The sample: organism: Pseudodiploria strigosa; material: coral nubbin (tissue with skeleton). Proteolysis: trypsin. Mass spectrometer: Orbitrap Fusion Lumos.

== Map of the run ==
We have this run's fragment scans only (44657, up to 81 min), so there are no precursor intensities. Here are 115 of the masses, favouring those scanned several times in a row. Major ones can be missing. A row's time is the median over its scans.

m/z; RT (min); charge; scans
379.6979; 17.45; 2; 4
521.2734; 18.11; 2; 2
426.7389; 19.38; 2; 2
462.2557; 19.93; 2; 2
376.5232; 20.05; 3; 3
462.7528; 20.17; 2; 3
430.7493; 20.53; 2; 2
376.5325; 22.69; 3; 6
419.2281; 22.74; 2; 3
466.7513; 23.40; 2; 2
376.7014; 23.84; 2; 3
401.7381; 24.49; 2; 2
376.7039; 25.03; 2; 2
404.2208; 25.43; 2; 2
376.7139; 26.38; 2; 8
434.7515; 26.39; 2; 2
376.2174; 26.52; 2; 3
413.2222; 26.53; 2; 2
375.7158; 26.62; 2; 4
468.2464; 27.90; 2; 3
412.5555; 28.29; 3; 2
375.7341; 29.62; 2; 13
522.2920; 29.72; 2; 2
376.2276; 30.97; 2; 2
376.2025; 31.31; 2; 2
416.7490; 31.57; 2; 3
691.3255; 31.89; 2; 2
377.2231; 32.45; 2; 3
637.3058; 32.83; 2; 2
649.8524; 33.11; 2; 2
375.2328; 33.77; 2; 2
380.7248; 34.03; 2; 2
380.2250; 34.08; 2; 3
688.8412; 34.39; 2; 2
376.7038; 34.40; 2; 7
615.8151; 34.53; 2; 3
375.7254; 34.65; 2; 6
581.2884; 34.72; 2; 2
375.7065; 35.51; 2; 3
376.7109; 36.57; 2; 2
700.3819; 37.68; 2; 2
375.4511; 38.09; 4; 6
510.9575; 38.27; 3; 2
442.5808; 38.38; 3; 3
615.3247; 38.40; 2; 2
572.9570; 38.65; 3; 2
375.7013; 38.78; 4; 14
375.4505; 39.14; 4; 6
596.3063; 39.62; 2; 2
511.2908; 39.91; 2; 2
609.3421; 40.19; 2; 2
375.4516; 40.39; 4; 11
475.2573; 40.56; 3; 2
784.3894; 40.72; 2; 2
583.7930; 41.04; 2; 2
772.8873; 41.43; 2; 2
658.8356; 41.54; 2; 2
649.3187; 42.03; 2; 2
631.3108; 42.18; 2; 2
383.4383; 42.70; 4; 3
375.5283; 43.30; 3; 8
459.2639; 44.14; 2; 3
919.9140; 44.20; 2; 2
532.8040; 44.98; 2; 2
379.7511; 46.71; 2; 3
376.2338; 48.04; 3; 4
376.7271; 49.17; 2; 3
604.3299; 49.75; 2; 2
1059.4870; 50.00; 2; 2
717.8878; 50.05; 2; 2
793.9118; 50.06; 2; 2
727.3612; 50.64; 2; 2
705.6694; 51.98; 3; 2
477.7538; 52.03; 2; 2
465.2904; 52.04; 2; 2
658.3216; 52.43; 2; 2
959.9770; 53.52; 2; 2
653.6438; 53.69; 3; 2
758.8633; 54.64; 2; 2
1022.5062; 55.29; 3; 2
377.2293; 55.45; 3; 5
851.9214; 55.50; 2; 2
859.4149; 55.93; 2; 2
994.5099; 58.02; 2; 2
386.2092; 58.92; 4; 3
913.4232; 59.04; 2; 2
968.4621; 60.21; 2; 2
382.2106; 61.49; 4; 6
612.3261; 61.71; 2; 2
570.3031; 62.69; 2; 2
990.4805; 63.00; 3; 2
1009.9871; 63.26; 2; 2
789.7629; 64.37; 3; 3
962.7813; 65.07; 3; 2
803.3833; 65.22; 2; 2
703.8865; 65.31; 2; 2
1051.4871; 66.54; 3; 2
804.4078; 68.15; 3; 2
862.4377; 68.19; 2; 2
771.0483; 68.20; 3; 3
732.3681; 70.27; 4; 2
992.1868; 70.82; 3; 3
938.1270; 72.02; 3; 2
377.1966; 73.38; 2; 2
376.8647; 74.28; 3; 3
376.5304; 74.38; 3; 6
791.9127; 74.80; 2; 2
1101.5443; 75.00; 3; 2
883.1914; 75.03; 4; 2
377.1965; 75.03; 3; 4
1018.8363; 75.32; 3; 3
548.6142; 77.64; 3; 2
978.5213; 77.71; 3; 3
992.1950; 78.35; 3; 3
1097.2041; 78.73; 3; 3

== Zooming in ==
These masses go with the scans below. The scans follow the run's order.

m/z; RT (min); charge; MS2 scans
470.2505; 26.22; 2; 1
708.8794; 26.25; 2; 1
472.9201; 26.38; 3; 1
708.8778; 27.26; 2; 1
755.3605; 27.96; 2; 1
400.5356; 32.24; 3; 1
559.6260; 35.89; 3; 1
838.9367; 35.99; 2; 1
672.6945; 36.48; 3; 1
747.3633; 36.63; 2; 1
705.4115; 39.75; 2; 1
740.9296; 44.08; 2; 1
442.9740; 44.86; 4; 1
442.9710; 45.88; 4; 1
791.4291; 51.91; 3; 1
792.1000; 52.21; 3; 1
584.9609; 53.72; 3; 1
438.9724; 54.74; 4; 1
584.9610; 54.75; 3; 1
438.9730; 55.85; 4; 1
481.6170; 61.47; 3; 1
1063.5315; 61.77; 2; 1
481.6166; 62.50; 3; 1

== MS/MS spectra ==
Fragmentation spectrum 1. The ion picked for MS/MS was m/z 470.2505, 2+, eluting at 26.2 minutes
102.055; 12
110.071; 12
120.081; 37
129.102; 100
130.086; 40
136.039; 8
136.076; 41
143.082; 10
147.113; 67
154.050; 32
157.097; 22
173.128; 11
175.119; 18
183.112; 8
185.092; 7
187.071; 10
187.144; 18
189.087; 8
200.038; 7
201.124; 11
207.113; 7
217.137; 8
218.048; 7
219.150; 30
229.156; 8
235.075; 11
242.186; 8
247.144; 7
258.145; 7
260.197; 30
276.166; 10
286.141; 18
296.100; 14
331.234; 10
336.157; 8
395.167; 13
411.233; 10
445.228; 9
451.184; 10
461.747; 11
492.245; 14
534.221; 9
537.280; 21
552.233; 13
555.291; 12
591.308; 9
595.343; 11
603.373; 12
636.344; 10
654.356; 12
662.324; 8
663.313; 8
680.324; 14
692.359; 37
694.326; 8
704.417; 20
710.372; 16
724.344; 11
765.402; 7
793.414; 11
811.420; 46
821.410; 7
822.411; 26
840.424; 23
Shortlist: no peptide assigned

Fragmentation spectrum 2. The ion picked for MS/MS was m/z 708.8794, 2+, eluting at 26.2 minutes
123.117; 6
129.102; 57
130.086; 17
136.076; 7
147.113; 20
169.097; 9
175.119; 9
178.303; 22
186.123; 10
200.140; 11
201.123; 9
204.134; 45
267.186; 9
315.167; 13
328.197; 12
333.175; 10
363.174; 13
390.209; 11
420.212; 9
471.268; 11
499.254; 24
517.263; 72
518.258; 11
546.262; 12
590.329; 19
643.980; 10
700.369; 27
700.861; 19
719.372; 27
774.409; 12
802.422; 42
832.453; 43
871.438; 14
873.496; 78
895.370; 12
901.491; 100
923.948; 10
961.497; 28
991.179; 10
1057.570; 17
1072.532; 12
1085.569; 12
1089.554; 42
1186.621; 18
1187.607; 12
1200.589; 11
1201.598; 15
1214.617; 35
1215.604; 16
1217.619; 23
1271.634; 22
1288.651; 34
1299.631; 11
Shortlist:
* KAQQELETVQRS: firm
Peak labels: 200.140: b2, 328.197: b3, 390.209: y3, 471.268: y4-H2O, 499.254: internal QQEL, 590.329: y5, 700.369: prec-NH3^2+, 719.372: y6, 832.453: y7, 961.497: y8, 1072.532: y9-NH3, 1089.554: y9, 1200.589: y10-NH3, 1201.598: y10-NH3 13C, 1217.619: y10, 1271.634: y11-NH3, 1288.651: y11

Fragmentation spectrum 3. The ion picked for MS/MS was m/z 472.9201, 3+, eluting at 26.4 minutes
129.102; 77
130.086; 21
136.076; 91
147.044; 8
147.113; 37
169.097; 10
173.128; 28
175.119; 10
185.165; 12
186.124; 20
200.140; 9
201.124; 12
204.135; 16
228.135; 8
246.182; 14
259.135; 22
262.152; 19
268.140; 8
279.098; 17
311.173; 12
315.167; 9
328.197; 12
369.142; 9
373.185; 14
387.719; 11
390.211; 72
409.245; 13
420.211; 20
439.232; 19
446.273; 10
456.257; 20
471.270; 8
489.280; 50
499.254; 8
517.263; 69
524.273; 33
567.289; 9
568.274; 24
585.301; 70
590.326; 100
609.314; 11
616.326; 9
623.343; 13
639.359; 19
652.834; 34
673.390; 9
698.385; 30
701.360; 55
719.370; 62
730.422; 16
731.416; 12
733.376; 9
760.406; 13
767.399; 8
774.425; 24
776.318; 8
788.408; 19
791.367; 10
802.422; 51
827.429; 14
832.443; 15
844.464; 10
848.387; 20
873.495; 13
The same neutral mass as scan 2, at another charge and at about the same time. The peaks in common include that scan's b2, b3, y3, y5 and y6.
Shortlist:
* KAQQELETVQRS: firm
Peak labels: 173.128: internal TV-CO, 200.140: b2, 201.124: internal TV, 228.135: internal VQ, 262.152: y2, 311.173: b3-NH3, 328.197: b3, 373.185: y3-NH3, 390.211: y3, 439.232: b4-NH3, 456.257: b4, 471.270: y4-H2O, 489.280: y4, 499.254: internal QQEL, 567.289: b5-H2O, 568.274: b5-NH3, 585.301: b5, 590.326: y5, 609.314: y10^2+, 698.385: b6, 701.360: y6-H2O, 719.370: y6, 827.429: b7

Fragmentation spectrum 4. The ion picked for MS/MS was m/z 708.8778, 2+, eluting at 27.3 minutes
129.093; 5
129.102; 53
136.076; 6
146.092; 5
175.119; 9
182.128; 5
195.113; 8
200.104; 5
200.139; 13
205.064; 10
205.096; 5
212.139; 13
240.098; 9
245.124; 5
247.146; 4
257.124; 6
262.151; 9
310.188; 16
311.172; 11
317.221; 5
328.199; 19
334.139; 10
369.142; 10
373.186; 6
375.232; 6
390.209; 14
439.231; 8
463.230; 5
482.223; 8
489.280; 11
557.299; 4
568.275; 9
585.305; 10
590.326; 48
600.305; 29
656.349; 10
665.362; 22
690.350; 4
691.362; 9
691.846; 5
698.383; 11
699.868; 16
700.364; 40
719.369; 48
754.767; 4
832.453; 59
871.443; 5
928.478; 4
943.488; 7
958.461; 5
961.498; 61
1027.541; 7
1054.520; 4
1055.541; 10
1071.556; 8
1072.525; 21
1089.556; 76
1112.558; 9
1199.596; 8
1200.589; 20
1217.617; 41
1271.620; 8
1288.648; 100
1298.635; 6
The same neutral mass as scan 3, at another charge. Recurring here: that scan's b3, b5, b6, y2, y3, y4, y5 and y6.
Shortlist:
* KAQQELETVQRS: firm
Peak labels: 182.128: b2-H2O, 200.104: internal AQ, 200.139: b2, 245.124: y2-NH3, 257.124: internal QQ, 262.151: y2, 310.188: b3-H2O, 311.172: b3-NH3, 328.199: b3, 373.186: y3-NH3, 390.209: y3, 439.231: b4-NH3, 489.280: y4, 568.275: b5-NH3, 585.305: b5, 590.326: y5, 600.305: y10-H2O^2+, 656.349: b11^2+, 698.383: b6, 699.868: prec-H2O^2+, 700.364: prec-NH3^2+, 719.369: y6, 832.453: y7, 928.478: b8, 943.488: y8-H2O, 961.498: y8, 1027.541: b9, 1071.556: y9-H2O, 1072.525: y9-NH3, 1089.556: y9, 1199.596: y10-H2O, 1200.589: y10-NH3, 1217.617: y10, 1271.620: y11-NH3, 1288.648: y11

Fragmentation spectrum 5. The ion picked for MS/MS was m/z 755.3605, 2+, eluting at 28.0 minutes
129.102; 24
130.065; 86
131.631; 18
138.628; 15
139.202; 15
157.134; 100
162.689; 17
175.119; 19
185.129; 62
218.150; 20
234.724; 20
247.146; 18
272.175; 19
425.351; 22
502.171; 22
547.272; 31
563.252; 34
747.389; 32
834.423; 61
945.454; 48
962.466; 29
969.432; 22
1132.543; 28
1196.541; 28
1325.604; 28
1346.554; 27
Shortlist:
* AIESM[+15.9949]QSSLEAEAK: firm
Peak labels: 129.102: y1-H2O, 157.134: a2, 185.129: b2, 218.150: y2, 547.272: y5, 747.389: y7, 834.423: y8, 945.454: y9-NH3, 962.466: y9, 1132.543: y11-CH4SO, 1196.541: y11, 1325.604: y12

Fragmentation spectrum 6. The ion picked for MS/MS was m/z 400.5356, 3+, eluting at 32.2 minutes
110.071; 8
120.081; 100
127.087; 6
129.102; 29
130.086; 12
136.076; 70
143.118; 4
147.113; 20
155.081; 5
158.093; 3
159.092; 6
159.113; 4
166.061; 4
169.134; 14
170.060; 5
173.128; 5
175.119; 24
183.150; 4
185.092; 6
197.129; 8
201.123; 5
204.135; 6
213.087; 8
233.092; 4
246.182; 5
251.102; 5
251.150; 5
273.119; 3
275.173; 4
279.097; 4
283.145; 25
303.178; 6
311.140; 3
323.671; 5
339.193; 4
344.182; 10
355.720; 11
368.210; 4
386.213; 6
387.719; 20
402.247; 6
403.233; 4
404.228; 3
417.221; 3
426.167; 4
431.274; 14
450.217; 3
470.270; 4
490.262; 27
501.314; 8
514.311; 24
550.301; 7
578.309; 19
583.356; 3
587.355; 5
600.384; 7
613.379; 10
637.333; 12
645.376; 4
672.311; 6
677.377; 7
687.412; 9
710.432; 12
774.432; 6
Shortlist:
* FYDPVM[+15.9949]GARK: firm
Peak labels: 120.081: immonium F, 129.102: y1-H2O, 130.086: y1-NH3, 136.076: immonium Y, 147.113: y1, 169.134: internal PV-CO, 185.092: internal DP-CO, 197.129: internal PV, 213.087: internal DP, 251.102: internal YD-CO, 279.097: internal YD, 283.145: a2, 311.140: b2, 339.193: y6^2+, 355.720: y7-CH4SO^2+, 387.719: y7^2+, 426.167: b3, 431.274: y4, 514.311: y5-CH4SO, 578.309: y5, 613.379: y6-CH4SO, 677.377: y6, 710.432: y7-CH4SO, 774.432: y7

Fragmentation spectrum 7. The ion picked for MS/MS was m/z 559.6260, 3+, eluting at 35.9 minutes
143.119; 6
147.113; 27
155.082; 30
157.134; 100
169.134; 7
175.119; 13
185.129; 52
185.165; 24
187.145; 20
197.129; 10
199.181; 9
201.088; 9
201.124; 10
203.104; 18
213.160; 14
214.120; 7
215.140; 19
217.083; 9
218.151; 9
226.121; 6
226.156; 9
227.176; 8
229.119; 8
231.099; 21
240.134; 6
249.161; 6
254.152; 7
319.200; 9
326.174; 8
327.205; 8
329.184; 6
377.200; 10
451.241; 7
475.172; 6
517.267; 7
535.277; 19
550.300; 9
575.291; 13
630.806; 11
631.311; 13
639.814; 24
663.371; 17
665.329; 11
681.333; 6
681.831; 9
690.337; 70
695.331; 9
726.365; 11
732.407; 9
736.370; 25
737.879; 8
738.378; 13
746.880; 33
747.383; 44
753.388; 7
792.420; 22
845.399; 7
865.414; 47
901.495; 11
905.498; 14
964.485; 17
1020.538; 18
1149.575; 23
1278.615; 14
Shortlist:
* ALLTEEDLEKSETAK: firm
Peak labels: 147.113: y1, 157.134: a2, 185.129: b2, 187.145: internal LT-CO, 197.129: internal LT-H2O, 199.181: internal LL-CO, 201.124: y2-NH3, 203.104: internal TE-CO, 215.140: internal LT, 217.083: internal SE, 218.151: y2, 227.176: internal LL, 229.119: internal DL, 231.099: internal TE, 319.200: y3, 475.172: internal TEED, 517.267: y5-H2O, 535.277: y5, 575.291: y10^2+, 630.806: y11-H2O^2+, 631.311: y11-H2O^2+ 13C, 639.814: y11^2+, 663.371: y6, 681.333: y12-H2O^2+, 681.831: y12-NH3^2+, 690.337: y12^2+, 737.879: y13-H2O^2+, 738.378: y13-H2O^2+ 13C, 746.880: y13^2+, 747.383: y13^2+ 13C, 792.420: y7, 905.498: y8, 1020.538: y9, 1149.575: y10, 1278.615: y11

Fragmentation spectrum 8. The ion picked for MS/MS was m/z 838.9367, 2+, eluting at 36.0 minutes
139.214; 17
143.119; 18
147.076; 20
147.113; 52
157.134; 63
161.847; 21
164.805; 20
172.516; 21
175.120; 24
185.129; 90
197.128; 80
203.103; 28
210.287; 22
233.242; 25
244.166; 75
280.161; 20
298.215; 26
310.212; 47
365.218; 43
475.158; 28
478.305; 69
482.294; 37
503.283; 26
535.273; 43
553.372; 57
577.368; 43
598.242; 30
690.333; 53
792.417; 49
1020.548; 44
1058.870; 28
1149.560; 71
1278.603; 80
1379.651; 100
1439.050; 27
The same neutral mass as scan 7, in a different charge state and at about the same time. Shared peaks include that scan's b2, y1, y5, y7, y10, y11 and y12^2+.
Shortlist:
* ALLTEEDLEKSETAK: firm
Peak labels: 147.113: y1, 157.134: a2, 185.129: b2, 298.215: b3, 535.273: y5, 690.333: y12^2+, 792.417: y7, 1149.560: y10, 1278.603: y11, 1379.651: y12

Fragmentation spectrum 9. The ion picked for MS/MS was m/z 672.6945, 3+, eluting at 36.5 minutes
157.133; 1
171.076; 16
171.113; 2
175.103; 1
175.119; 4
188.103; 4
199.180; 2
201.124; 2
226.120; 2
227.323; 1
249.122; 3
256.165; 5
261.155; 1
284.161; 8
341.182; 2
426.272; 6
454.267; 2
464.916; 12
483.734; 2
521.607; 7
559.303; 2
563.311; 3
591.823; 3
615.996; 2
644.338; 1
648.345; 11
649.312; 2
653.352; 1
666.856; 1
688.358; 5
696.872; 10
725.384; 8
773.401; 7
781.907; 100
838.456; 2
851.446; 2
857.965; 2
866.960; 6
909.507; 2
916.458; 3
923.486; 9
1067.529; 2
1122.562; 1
Shortlist:
* GLP[+15.9949]GLP[+15.9949]GPP[+15.9949]GPP[+15.9949]GLRGQTGAR: fair
Peak labels: 171.076: internal P[+15.9949]G, 171.113: b2, 175.119: y1, 256.165: a3, 284.161: b3, 341.182: b4, 426.272: a5, 454.267: b5, 563.311: y11^2+, 591.823: y12^2+, 615.996: y19^3+, 648.345: y13^2+, 688.358: y14-NH3^2+, 696.872: y14^2+, 725.384: y15^2+, 773.401: y16-NH3^2+, 781.907: y16^2+, 838.456: y17^2+, 866.960: y18^2+, 923.486: y19^2+

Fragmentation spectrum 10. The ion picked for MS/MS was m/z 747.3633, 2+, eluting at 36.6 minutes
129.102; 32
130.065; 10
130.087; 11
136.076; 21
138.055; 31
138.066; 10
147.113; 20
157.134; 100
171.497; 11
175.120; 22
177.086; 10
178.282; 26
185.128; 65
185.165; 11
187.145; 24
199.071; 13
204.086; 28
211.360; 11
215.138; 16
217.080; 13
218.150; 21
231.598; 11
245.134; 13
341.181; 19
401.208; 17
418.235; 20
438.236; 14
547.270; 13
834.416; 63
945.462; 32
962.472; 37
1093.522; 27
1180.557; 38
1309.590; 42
Compared with scan 5, this peptide measures about 15.99 Da lighter. The peaks in common include that scan's b2, y2, y5, y8 and y9. Moved by the same mass: that scan's y11 to 1180.557, y12 to 1309.590.
Shortlist:
* AIESMQSSLEAEAK: firm
Peak labels: 129.102: y1-H2O, 130.087: y1-NH3, 147.113: y1, 157.134: a2, 185.128: b2, 199.071: internal ES-H2O, 217.080: internal ES, 218.150: y2, 401.208: b4, 418.235: y4, 547.270: y5, 834.416: y8, 945.462: y9-NH3, 962.472: y9, 1093.522: y10, 1180.557: y11, 1309.590: y12

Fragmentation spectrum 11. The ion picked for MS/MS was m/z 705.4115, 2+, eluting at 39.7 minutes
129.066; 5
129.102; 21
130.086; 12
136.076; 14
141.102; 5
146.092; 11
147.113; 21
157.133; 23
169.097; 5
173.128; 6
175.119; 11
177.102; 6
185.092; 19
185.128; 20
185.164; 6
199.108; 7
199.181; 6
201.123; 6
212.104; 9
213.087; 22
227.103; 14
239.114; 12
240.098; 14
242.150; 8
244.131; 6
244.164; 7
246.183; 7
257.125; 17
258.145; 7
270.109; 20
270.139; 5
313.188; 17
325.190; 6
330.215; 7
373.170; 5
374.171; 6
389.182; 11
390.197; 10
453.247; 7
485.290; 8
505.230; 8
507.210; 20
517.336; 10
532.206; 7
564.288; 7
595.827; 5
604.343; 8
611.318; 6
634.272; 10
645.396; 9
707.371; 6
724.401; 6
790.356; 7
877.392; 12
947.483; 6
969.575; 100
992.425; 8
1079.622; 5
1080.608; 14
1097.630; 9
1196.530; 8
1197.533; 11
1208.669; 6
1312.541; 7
Shortlist:
* ALQQPNIQSALVK: firm
Peak labels: 129.102: y1-H2O, 130.086: y1-NH3, 147.113: y1, 157.133: a2, 185.128: b2, 246.183: y2, 313.188: b3, 325.190: internal PNI, 453.247: internal QPNI, 485.290: y9^2+, 517.336: y5, 604.343: y11-H2O^2+, 611.318: internal PNIQSA, 645.396: y6, 969.575: y9, 1079.622: y10-H2O, 1080.608: y10-NH3, 1097.630: y10, 1208.669: y11-NH3

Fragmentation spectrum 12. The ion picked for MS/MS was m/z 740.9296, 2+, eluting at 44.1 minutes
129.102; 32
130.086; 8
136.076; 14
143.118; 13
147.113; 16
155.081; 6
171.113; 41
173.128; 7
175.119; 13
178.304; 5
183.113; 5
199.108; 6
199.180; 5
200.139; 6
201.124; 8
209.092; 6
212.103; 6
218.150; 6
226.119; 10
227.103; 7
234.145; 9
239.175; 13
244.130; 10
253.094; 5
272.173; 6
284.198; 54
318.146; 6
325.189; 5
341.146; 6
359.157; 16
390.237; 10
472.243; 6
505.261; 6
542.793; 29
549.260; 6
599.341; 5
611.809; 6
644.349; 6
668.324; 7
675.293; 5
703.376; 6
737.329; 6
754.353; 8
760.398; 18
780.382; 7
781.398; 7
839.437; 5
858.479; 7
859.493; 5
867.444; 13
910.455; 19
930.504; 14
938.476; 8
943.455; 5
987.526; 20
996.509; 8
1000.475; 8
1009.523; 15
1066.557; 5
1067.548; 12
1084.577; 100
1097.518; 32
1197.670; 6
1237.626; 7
Shortlist:
* AVILPGGLGGSNNLAK: firm
Peak labels: 129.102: y1-H2O, 130.086: y1-NH3, 143.118: a2, 147.113: y1, 155.081: internal PG, 171.113: b2, 200.139: y2-H2O, 201.124: y2-NH3, 212.103: internal PGG, 218.150: y2, 284.198: b3, 325.189: internal LPGG, 542.793: y12^2+, 703.376: y7, 760.398: y8, 930.504: y10, 987.526: y11, 1067.548: y12-NH3, 1084.577: y12, 1197.670: y13

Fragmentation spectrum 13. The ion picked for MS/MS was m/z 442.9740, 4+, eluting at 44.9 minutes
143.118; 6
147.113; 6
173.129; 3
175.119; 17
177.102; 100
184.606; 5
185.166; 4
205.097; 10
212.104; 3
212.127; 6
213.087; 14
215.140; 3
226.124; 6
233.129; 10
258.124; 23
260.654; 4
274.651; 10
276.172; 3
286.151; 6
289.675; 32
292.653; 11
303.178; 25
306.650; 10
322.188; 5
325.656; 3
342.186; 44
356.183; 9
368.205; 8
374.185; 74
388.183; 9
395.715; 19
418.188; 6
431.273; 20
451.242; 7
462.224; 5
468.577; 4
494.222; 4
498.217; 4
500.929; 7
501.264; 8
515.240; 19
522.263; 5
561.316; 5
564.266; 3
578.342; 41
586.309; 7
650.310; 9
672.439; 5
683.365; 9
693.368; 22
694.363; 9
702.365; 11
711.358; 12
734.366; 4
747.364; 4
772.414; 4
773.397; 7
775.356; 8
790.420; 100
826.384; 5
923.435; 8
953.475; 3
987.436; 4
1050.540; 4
Shortlist:
* GFPNRM[+15.9949]PYPDFKQR: good
Peak labels: 175.119: y1, 177.102: a2, 205.097: b2, 212.104: internal PN, 213.087: internal PD, 276.172: internal FK, 286.151: y2-NH3, 289.675: y4^2+, 303.178: y2, 368.205: internal PNR, 395.715: y6^2+, 418.188: internal NRM[+15.9949], 431.273: y3, 515.240: internal PNRM[+15.9949], 522.263: y12^3+, 561.316: y4-NH3, 578.342: y4, 693.368: y5, 702.365: y11-CH4SO^2+, 734.366: y11^2+, 772.414: y6-H2O, 773.397: y6-NH3, 775.356: internal PNRM[+15.9949]PY, 790.420: y6, 1050.540: y8

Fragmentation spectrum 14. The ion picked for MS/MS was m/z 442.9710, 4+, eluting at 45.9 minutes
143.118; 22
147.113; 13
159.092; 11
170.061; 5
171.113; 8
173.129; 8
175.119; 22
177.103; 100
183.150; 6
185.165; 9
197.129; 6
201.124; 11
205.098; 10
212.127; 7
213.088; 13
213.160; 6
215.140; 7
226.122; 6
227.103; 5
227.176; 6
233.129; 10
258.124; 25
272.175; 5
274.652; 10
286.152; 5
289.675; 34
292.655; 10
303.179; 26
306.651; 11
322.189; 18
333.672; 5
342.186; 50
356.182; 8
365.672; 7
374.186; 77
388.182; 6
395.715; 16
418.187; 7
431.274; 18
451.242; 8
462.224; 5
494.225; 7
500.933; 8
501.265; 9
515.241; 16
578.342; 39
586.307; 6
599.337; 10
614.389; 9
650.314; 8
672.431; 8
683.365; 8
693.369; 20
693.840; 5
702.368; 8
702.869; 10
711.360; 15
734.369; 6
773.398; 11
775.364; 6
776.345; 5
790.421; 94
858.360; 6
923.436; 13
The same precursor as scan 13. Recurring here: scan 13's y2, y3, y4, y4^2+, y5, y6, y6^2+ and y11^2+.
Shortlist:
* GFPNRM[+15.9949]PYPDFKQR: firm
Peak labels: 175.119: y1, 177.103: a2, 205.098: b2, 213.088: internal PD, 286.152: y2-NH3, 289.675: y4^2+, 303.179: y2, 395.715: y6^2+, 418.187: internal NRM[+15.9949], 431.274: y3, 515.241: internal PNRM[+15.9949], 578.342: y4, 693.369: y5, 702.368: y11-CH4SO^2+, 702.869: y11-CH4SO^2+ 13C, 734.369: y11^2+, 773.398: y6-NH3, 790.421: y6

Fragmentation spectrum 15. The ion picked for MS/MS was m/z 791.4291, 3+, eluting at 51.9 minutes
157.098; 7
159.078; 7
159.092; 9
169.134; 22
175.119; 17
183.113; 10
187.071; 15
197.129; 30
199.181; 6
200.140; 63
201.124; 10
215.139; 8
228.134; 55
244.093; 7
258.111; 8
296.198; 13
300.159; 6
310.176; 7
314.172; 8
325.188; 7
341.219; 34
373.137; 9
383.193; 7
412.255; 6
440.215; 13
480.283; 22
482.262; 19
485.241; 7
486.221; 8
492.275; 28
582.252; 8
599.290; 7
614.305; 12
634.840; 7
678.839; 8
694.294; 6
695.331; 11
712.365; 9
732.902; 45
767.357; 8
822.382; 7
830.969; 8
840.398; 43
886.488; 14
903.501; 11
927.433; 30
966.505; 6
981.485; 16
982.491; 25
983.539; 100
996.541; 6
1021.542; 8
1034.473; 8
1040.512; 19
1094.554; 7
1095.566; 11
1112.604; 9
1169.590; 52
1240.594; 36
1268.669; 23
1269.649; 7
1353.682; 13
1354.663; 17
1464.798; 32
Shortlist:
* AGENLNLPVPVVGEPPATKQWR: firm
Peak labels: 159.092: immonium W, 175.119: y1, 258.111: b3, 296.198: internal VPV, 325.188: internal NLP, 341.219: internal LNL, 383.193: internal VGEP, 482.262: internal PVVGE, 485.241: b5, 492.275: y8^2+, 582.252: b6-NH3, 599.290: b6, 634.840: y11^2+, 695.331: b7-NH3, 712.365: b7, 732.902: y13^2+, 830.969: y15^2+, 886.488: y7, 966.505: y8-NH3, 983.539: y8, 1094.554: y9-H2O, 1095.566: y9-NH3, 1112.604: y9, 1169.590: y10, 1268.669: y11, 1464.798: y13

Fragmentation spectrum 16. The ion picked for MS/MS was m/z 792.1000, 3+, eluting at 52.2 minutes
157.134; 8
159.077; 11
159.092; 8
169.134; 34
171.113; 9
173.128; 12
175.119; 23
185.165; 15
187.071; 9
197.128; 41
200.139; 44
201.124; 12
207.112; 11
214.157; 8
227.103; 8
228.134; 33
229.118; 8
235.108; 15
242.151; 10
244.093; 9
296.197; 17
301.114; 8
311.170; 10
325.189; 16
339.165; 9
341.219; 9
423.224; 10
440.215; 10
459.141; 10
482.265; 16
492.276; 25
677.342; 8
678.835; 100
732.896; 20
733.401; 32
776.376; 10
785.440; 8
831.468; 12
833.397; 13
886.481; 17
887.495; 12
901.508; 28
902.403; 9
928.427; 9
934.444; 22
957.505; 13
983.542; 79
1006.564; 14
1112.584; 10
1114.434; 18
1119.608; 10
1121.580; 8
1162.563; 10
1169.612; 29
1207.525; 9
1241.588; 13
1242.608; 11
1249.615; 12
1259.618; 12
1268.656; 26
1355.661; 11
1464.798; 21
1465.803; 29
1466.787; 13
Shortlist:
* AGENLNLPVPVVGEPPATKQWR with an M+2 precursor: good
Peak labels: 159.092: immonium W, 175.119: y1, 296.197: internal VPV, 301.114: internal GEN, 325.189: internal NLP, 341.219: internal LNL, 492.276: y8^2+, 732.896: y13^2+, 733.401: y13^2+ 13C, 785.440: prec-H2O^3+, 886.481: y7, 887.495: y16^2+, 983.542: y8, 1006.564: b20^2+, 1112.584: y9, 1169.612: y10, 1268.656: y11, 1464.798: y13, 1465.803: y13 13C

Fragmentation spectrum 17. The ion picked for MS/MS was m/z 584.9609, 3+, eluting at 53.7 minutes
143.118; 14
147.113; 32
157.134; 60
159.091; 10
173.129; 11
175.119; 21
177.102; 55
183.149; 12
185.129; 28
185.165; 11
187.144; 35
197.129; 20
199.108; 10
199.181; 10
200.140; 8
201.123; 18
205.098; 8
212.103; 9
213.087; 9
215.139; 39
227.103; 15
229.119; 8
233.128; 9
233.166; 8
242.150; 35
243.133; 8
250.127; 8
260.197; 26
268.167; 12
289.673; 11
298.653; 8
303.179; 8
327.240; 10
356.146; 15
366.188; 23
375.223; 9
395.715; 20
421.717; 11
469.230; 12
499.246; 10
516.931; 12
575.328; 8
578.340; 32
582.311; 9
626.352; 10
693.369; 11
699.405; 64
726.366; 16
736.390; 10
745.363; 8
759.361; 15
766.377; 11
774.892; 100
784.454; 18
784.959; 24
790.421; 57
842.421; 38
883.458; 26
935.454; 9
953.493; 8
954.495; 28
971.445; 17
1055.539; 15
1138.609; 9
Against scan 14, this peptide measures about 15.99 Da lighter. Shared peaks include that scan's b2, y1, y2, y4, y4^2+, y5, y6 and y6^2+. Shifted by that mass, divided by the ion's charge: that scan's y11^2+ to 726.366.
Shortlist:
* GFPNRMPYPDFKQR: firm
Peak labels: 175.119: y1, 177.102: a2, 205.098: b2, 289.673: y4^2+, 303.179: y2, 395.715: y6^2+, 499.246: internal PNRM, 516.931: y12^3+, 578.340: y4, 693.369: y5, 726.366: y11^2+, 759.361: internal PNRMPY, 766.377: y12-NH3^2+, 774.892: y12^2+, 790.421: y6, 953.493: y7

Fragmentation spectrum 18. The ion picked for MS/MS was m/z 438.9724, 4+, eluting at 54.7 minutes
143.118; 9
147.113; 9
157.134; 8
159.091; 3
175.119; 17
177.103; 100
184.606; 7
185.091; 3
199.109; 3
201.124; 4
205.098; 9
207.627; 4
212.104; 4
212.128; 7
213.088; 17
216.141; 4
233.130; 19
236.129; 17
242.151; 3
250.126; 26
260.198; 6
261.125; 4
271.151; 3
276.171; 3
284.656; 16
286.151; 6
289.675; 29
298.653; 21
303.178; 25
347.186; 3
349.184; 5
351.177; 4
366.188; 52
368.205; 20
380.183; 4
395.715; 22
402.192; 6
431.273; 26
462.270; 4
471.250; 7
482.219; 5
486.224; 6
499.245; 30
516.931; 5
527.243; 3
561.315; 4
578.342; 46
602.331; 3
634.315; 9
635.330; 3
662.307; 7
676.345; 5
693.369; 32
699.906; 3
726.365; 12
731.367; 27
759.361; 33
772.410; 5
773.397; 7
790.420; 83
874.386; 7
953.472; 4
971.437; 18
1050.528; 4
The same neutral mass as scan 17, in a different charge state. The peaks in common include that scan's y2, y4, y4^2+, y5, y6, y6^2+, y11^2+ and y12^3+.
Shortlist:
* GFPNRMPYPDFKQR: firm
Peak labels: 175.119: y1, 177.103: a2, 185.091: internal PD-CO, 205.098: b2, 207.627: y3-NH3^2+, 212.104: internal PN, 213.088: internal PD, 216.141: y3^2+, 233.130: internal PY-CO, 261.125: internal PY, 271.151: internal NR, 276.171: internal FK, 286.151: y2-NH3, 289.675: y4^2+, 303.178: y2, 347.186: y5^2+, 368.205: internal PNR, 395.715: y6^2+, 402.192: internal NRM, 431.273: y3, 499.245: internal PNRM, 516.931: y12^3+, 561.315: y4-NH3, 578.342: y4, 676.345: y5-NH3, 693.369: y5, 726.365: y11^2+, 759.361: internal PNRMPY, 772.410: y6-H2O, 773.397: y6-NH3, 790.420: y6

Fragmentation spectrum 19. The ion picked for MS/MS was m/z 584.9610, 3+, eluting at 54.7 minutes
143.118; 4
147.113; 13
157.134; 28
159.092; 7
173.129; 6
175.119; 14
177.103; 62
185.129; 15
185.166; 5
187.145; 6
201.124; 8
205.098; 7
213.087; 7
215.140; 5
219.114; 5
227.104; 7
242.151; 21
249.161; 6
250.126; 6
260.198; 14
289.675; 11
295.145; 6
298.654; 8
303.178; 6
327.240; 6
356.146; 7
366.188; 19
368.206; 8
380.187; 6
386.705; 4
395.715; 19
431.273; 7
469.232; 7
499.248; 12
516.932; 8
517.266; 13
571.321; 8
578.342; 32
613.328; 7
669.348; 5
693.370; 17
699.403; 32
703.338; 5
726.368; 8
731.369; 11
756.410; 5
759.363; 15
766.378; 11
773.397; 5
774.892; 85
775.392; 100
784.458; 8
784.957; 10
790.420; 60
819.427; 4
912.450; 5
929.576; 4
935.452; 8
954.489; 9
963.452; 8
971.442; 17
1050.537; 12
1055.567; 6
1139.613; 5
Same precursor as scan 17. Shared peaks include that scan's y4, y4^2+, y5, y6, y6^2+, y11^2+, y12^2+ and y12^3+.
Shortlist:
* GFPNRMPYPDFKQR: firm
Peak labels: 175.119: y1, 177.103: a2, 205.098: b2, 213.087: internal PD, 289.675: y4^2+, 303.178: y2, 368.206: internal PNR, 395.715: y6^2+, 431.273: y3, 499.248: internal PNRM, 516.932: y12^3+, 517.266: y8-NH3^2+, 578.342: y4, 669.348: y10^2+, 693.370: y5, 703.338: b6, 726.368: y11^2+, 759.363: internal PNRMPY, 766.378: y12-NH3^2+, 773.397: y6-NH3, 774.892: y12^2+, 775.392: y12^2+ 13C, 790.420: y6, 935.452: a8, 963.452: b8, 1050.537: y8

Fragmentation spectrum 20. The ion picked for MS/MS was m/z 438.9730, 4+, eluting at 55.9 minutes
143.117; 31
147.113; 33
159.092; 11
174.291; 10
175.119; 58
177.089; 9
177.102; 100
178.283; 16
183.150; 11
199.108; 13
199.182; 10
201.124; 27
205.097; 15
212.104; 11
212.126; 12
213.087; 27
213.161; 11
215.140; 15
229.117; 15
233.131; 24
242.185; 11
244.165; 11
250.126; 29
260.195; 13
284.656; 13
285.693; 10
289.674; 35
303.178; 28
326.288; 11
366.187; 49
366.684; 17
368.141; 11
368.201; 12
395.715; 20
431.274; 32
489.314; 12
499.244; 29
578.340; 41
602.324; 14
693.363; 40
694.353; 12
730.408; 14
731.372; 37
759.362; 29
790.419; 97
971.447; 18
Same neutral mass as scan 19, at another charge. Recurring here: scan 19's y1, y2, y3, y4, y4^2+, y5, y6 and y6^2+.
Shortlist:
* GFPNRMPYPDFKQR: firm
Peak labels: 175.119: y1, 177.102: a2, 205.097: b2, 212.104: internal PN, 213.087: internal PD, 289.674: y4^2+, 303.178: y2, 368.201: internal PNR, 395.715: y6^2+, 431.274: y3, 499.244: internal PNRM, 578.340: y4, 693.363: y5, 759.362: internal PNRMPY, 790.419: y6

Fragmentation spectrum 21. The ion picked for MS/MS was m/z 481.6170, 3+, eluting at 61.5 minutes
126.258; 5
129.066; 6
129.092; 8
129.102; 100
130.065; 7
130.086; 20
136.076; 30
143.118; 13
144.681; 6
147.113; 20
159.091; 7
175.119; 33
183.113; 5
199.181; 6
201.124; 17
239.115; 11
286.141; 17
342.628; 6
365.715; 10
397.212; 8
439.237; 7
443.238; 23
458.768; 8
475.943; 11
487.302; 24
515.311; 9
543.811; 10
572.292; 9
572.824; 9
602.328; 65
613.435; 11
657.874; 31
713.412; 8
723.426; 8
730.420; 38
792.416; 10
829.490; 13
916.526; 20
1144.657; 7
Shortlist:
* KGLDLSVKDLQAR: firm
Peak labels: 175.119: y1, 183.113: internal LS-H2O, 201.124: internal LS, 286.141: internal GLD, 365.715: y6^2+, 397.212: b4-NH3, 458.768: y8^2+, 475.943: prec-NH3^3+, 487.302: y4, 515.311: y9^2+, 572.824: y10^2+, 602.328: y5, 657.874: y12^2+, 713.412: b7, 730.420: y6, 829.490: y7, 916.526: y8

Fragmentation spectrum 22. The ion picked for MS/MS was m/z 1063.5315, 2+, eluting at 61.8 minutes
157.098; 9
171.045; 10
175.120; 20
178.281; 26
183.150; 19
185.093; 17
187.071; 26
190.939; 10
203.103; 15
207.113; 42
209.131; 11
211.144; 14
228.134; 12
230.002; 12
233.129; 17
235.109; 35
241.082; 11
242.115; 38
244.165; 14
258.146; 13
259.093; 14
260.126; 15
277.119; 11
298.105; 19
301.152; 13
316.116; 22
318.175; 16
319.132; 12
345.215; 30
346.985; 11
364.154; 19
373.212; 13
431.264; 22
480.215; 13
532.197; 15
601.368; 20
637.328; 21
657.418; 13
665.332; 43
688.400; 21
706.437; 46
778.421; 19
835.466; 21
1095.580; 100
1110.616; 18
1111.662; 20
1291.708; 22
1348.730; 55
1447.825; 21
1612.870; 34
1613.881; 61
Shortlist:
* SFEEGEVGPVPYFSGIINGK: firm
Peak labels: 207.113: a2, 235.109: b2, 258.146: internal SGI, 298.105: internal EEG-H2O, 301.152: y3-NH3, 316.116: internal EEG, 318.175: y3, 364.154: b3, 431.264: y4, 532.197: b5-H2O, 601.368: y6, 665.332: internal PYFSGI, 688.400: y7, 835.466: y8, 1095.580: y10, 1291.708: y12, 1348.730: y13

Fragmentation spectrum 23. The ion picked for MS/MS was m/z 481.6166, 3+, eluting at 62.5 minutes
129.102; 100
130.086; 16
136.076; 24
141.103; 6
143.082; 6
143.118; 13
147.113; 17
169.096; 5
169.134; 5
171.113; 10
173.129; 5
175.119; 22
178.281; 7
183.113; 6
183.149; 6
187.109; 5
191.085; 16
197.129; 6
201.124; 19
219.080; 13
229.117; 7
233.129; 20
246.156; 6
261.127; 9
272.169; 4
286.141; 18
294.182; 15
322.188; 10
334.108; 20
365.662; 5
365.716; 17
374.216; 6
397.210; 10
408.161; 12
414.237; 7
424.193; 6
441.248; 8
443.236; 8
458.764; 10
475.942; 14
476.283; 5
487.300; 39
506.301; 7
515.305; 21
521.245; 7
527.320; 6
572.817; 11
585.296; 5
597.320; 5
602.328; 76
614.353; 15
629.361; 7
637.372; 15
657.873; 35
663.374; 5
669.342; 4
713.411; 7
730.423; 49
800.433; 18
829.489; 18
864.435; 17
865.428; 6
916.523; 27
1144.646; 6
The same precursor as scan 21. Recurring here: scan 21's y6, y6^2+, y7, y8, y8^2+, y9^2+, y10^2+ and y12^2+.
Shortlist:
* KGLDLSVKDLQAR: firm
Peak labels: 141.103: b3-H2O^2+, 143.118: internal GL-CO, 169.096: b2-NH3, 171.113: internal GL, 173.129: internal LS-CO, 175.119: y1, 183.113: internal LS-H2O, 187.109: internal SV, 201.124: internal LS, 229.117: internal LD, 246.156: y2, 286.141: internal GLD, 365.716: y6^2+, 374.216: y3, 397.210: b4-NH3, 414.237: b4, 458.764: y8^2+, 475.942: prec-NH3^3+, 487.300: y4, 506.301: y9-H2O^2+, 515.305: y9^2+, 527.320: b5, 572.817: y10^2+, 585.296: y5-NH3, 597.320: b6-NH3, 602.328: y5, 614.353: b6, 629.361: y11^2+, 657.873: y12^2+, 713.411: b7, 730.423: y6, 829.489: y7, 916.523: y8, 1144.646: y10

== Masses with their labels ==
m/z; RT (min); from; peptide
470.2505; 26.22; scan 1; no label
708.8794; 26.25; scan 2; KAQQELETVQRS
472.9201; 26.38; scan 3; KAQQELETVQRS
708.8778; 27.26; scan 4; KAQQELETVQRS
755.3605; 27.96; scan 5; AIESM[+15.9949]QSSLEAEAK
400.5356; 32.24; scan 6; FYDPVM[+15.9949]GARK
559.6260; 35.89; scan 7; ALLTEEDLEKSETAK
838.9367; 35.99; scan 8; ALLTEEDLEKSETAK
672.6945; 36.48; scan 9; GLP[+15.9949]GLP[+15.9949]GPP[+15.9949]GPP[+15.9949]GLRGQTGAR (uncertain)
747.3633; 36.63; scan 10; AIESMQSSLEAEAK
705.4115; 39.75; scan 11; ALQQPNIQSALVK
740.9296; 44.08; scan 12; AVILPGGLGGSNNLAK
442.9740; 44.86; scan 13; GFPNRM[+15.9949]PYPDFKQR
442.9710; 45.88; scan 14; GFPNRM[+15.9949]PYPDFKQR
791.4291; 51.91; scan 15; AGENLNLPVPVVGEPPATKQWR
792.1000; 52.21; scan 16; AGENLNLPVPVVGEPPATKQWR with an M+2 precursor
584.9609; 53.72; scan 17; GFPNRMPYPDFKQR
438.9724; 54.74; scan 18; GFPNRMPYPDFKQR
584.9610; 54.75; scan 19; GFPNRMPYPDFKQR
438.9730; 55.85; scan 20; GFPNRMPYPDFKQR
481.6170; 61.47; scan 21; KGLDLSVKDLQAR
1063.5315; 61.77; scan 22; SFEEGEVGPVPYFSGIINGK
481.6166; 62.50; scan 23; KGLDLSVKDLQAR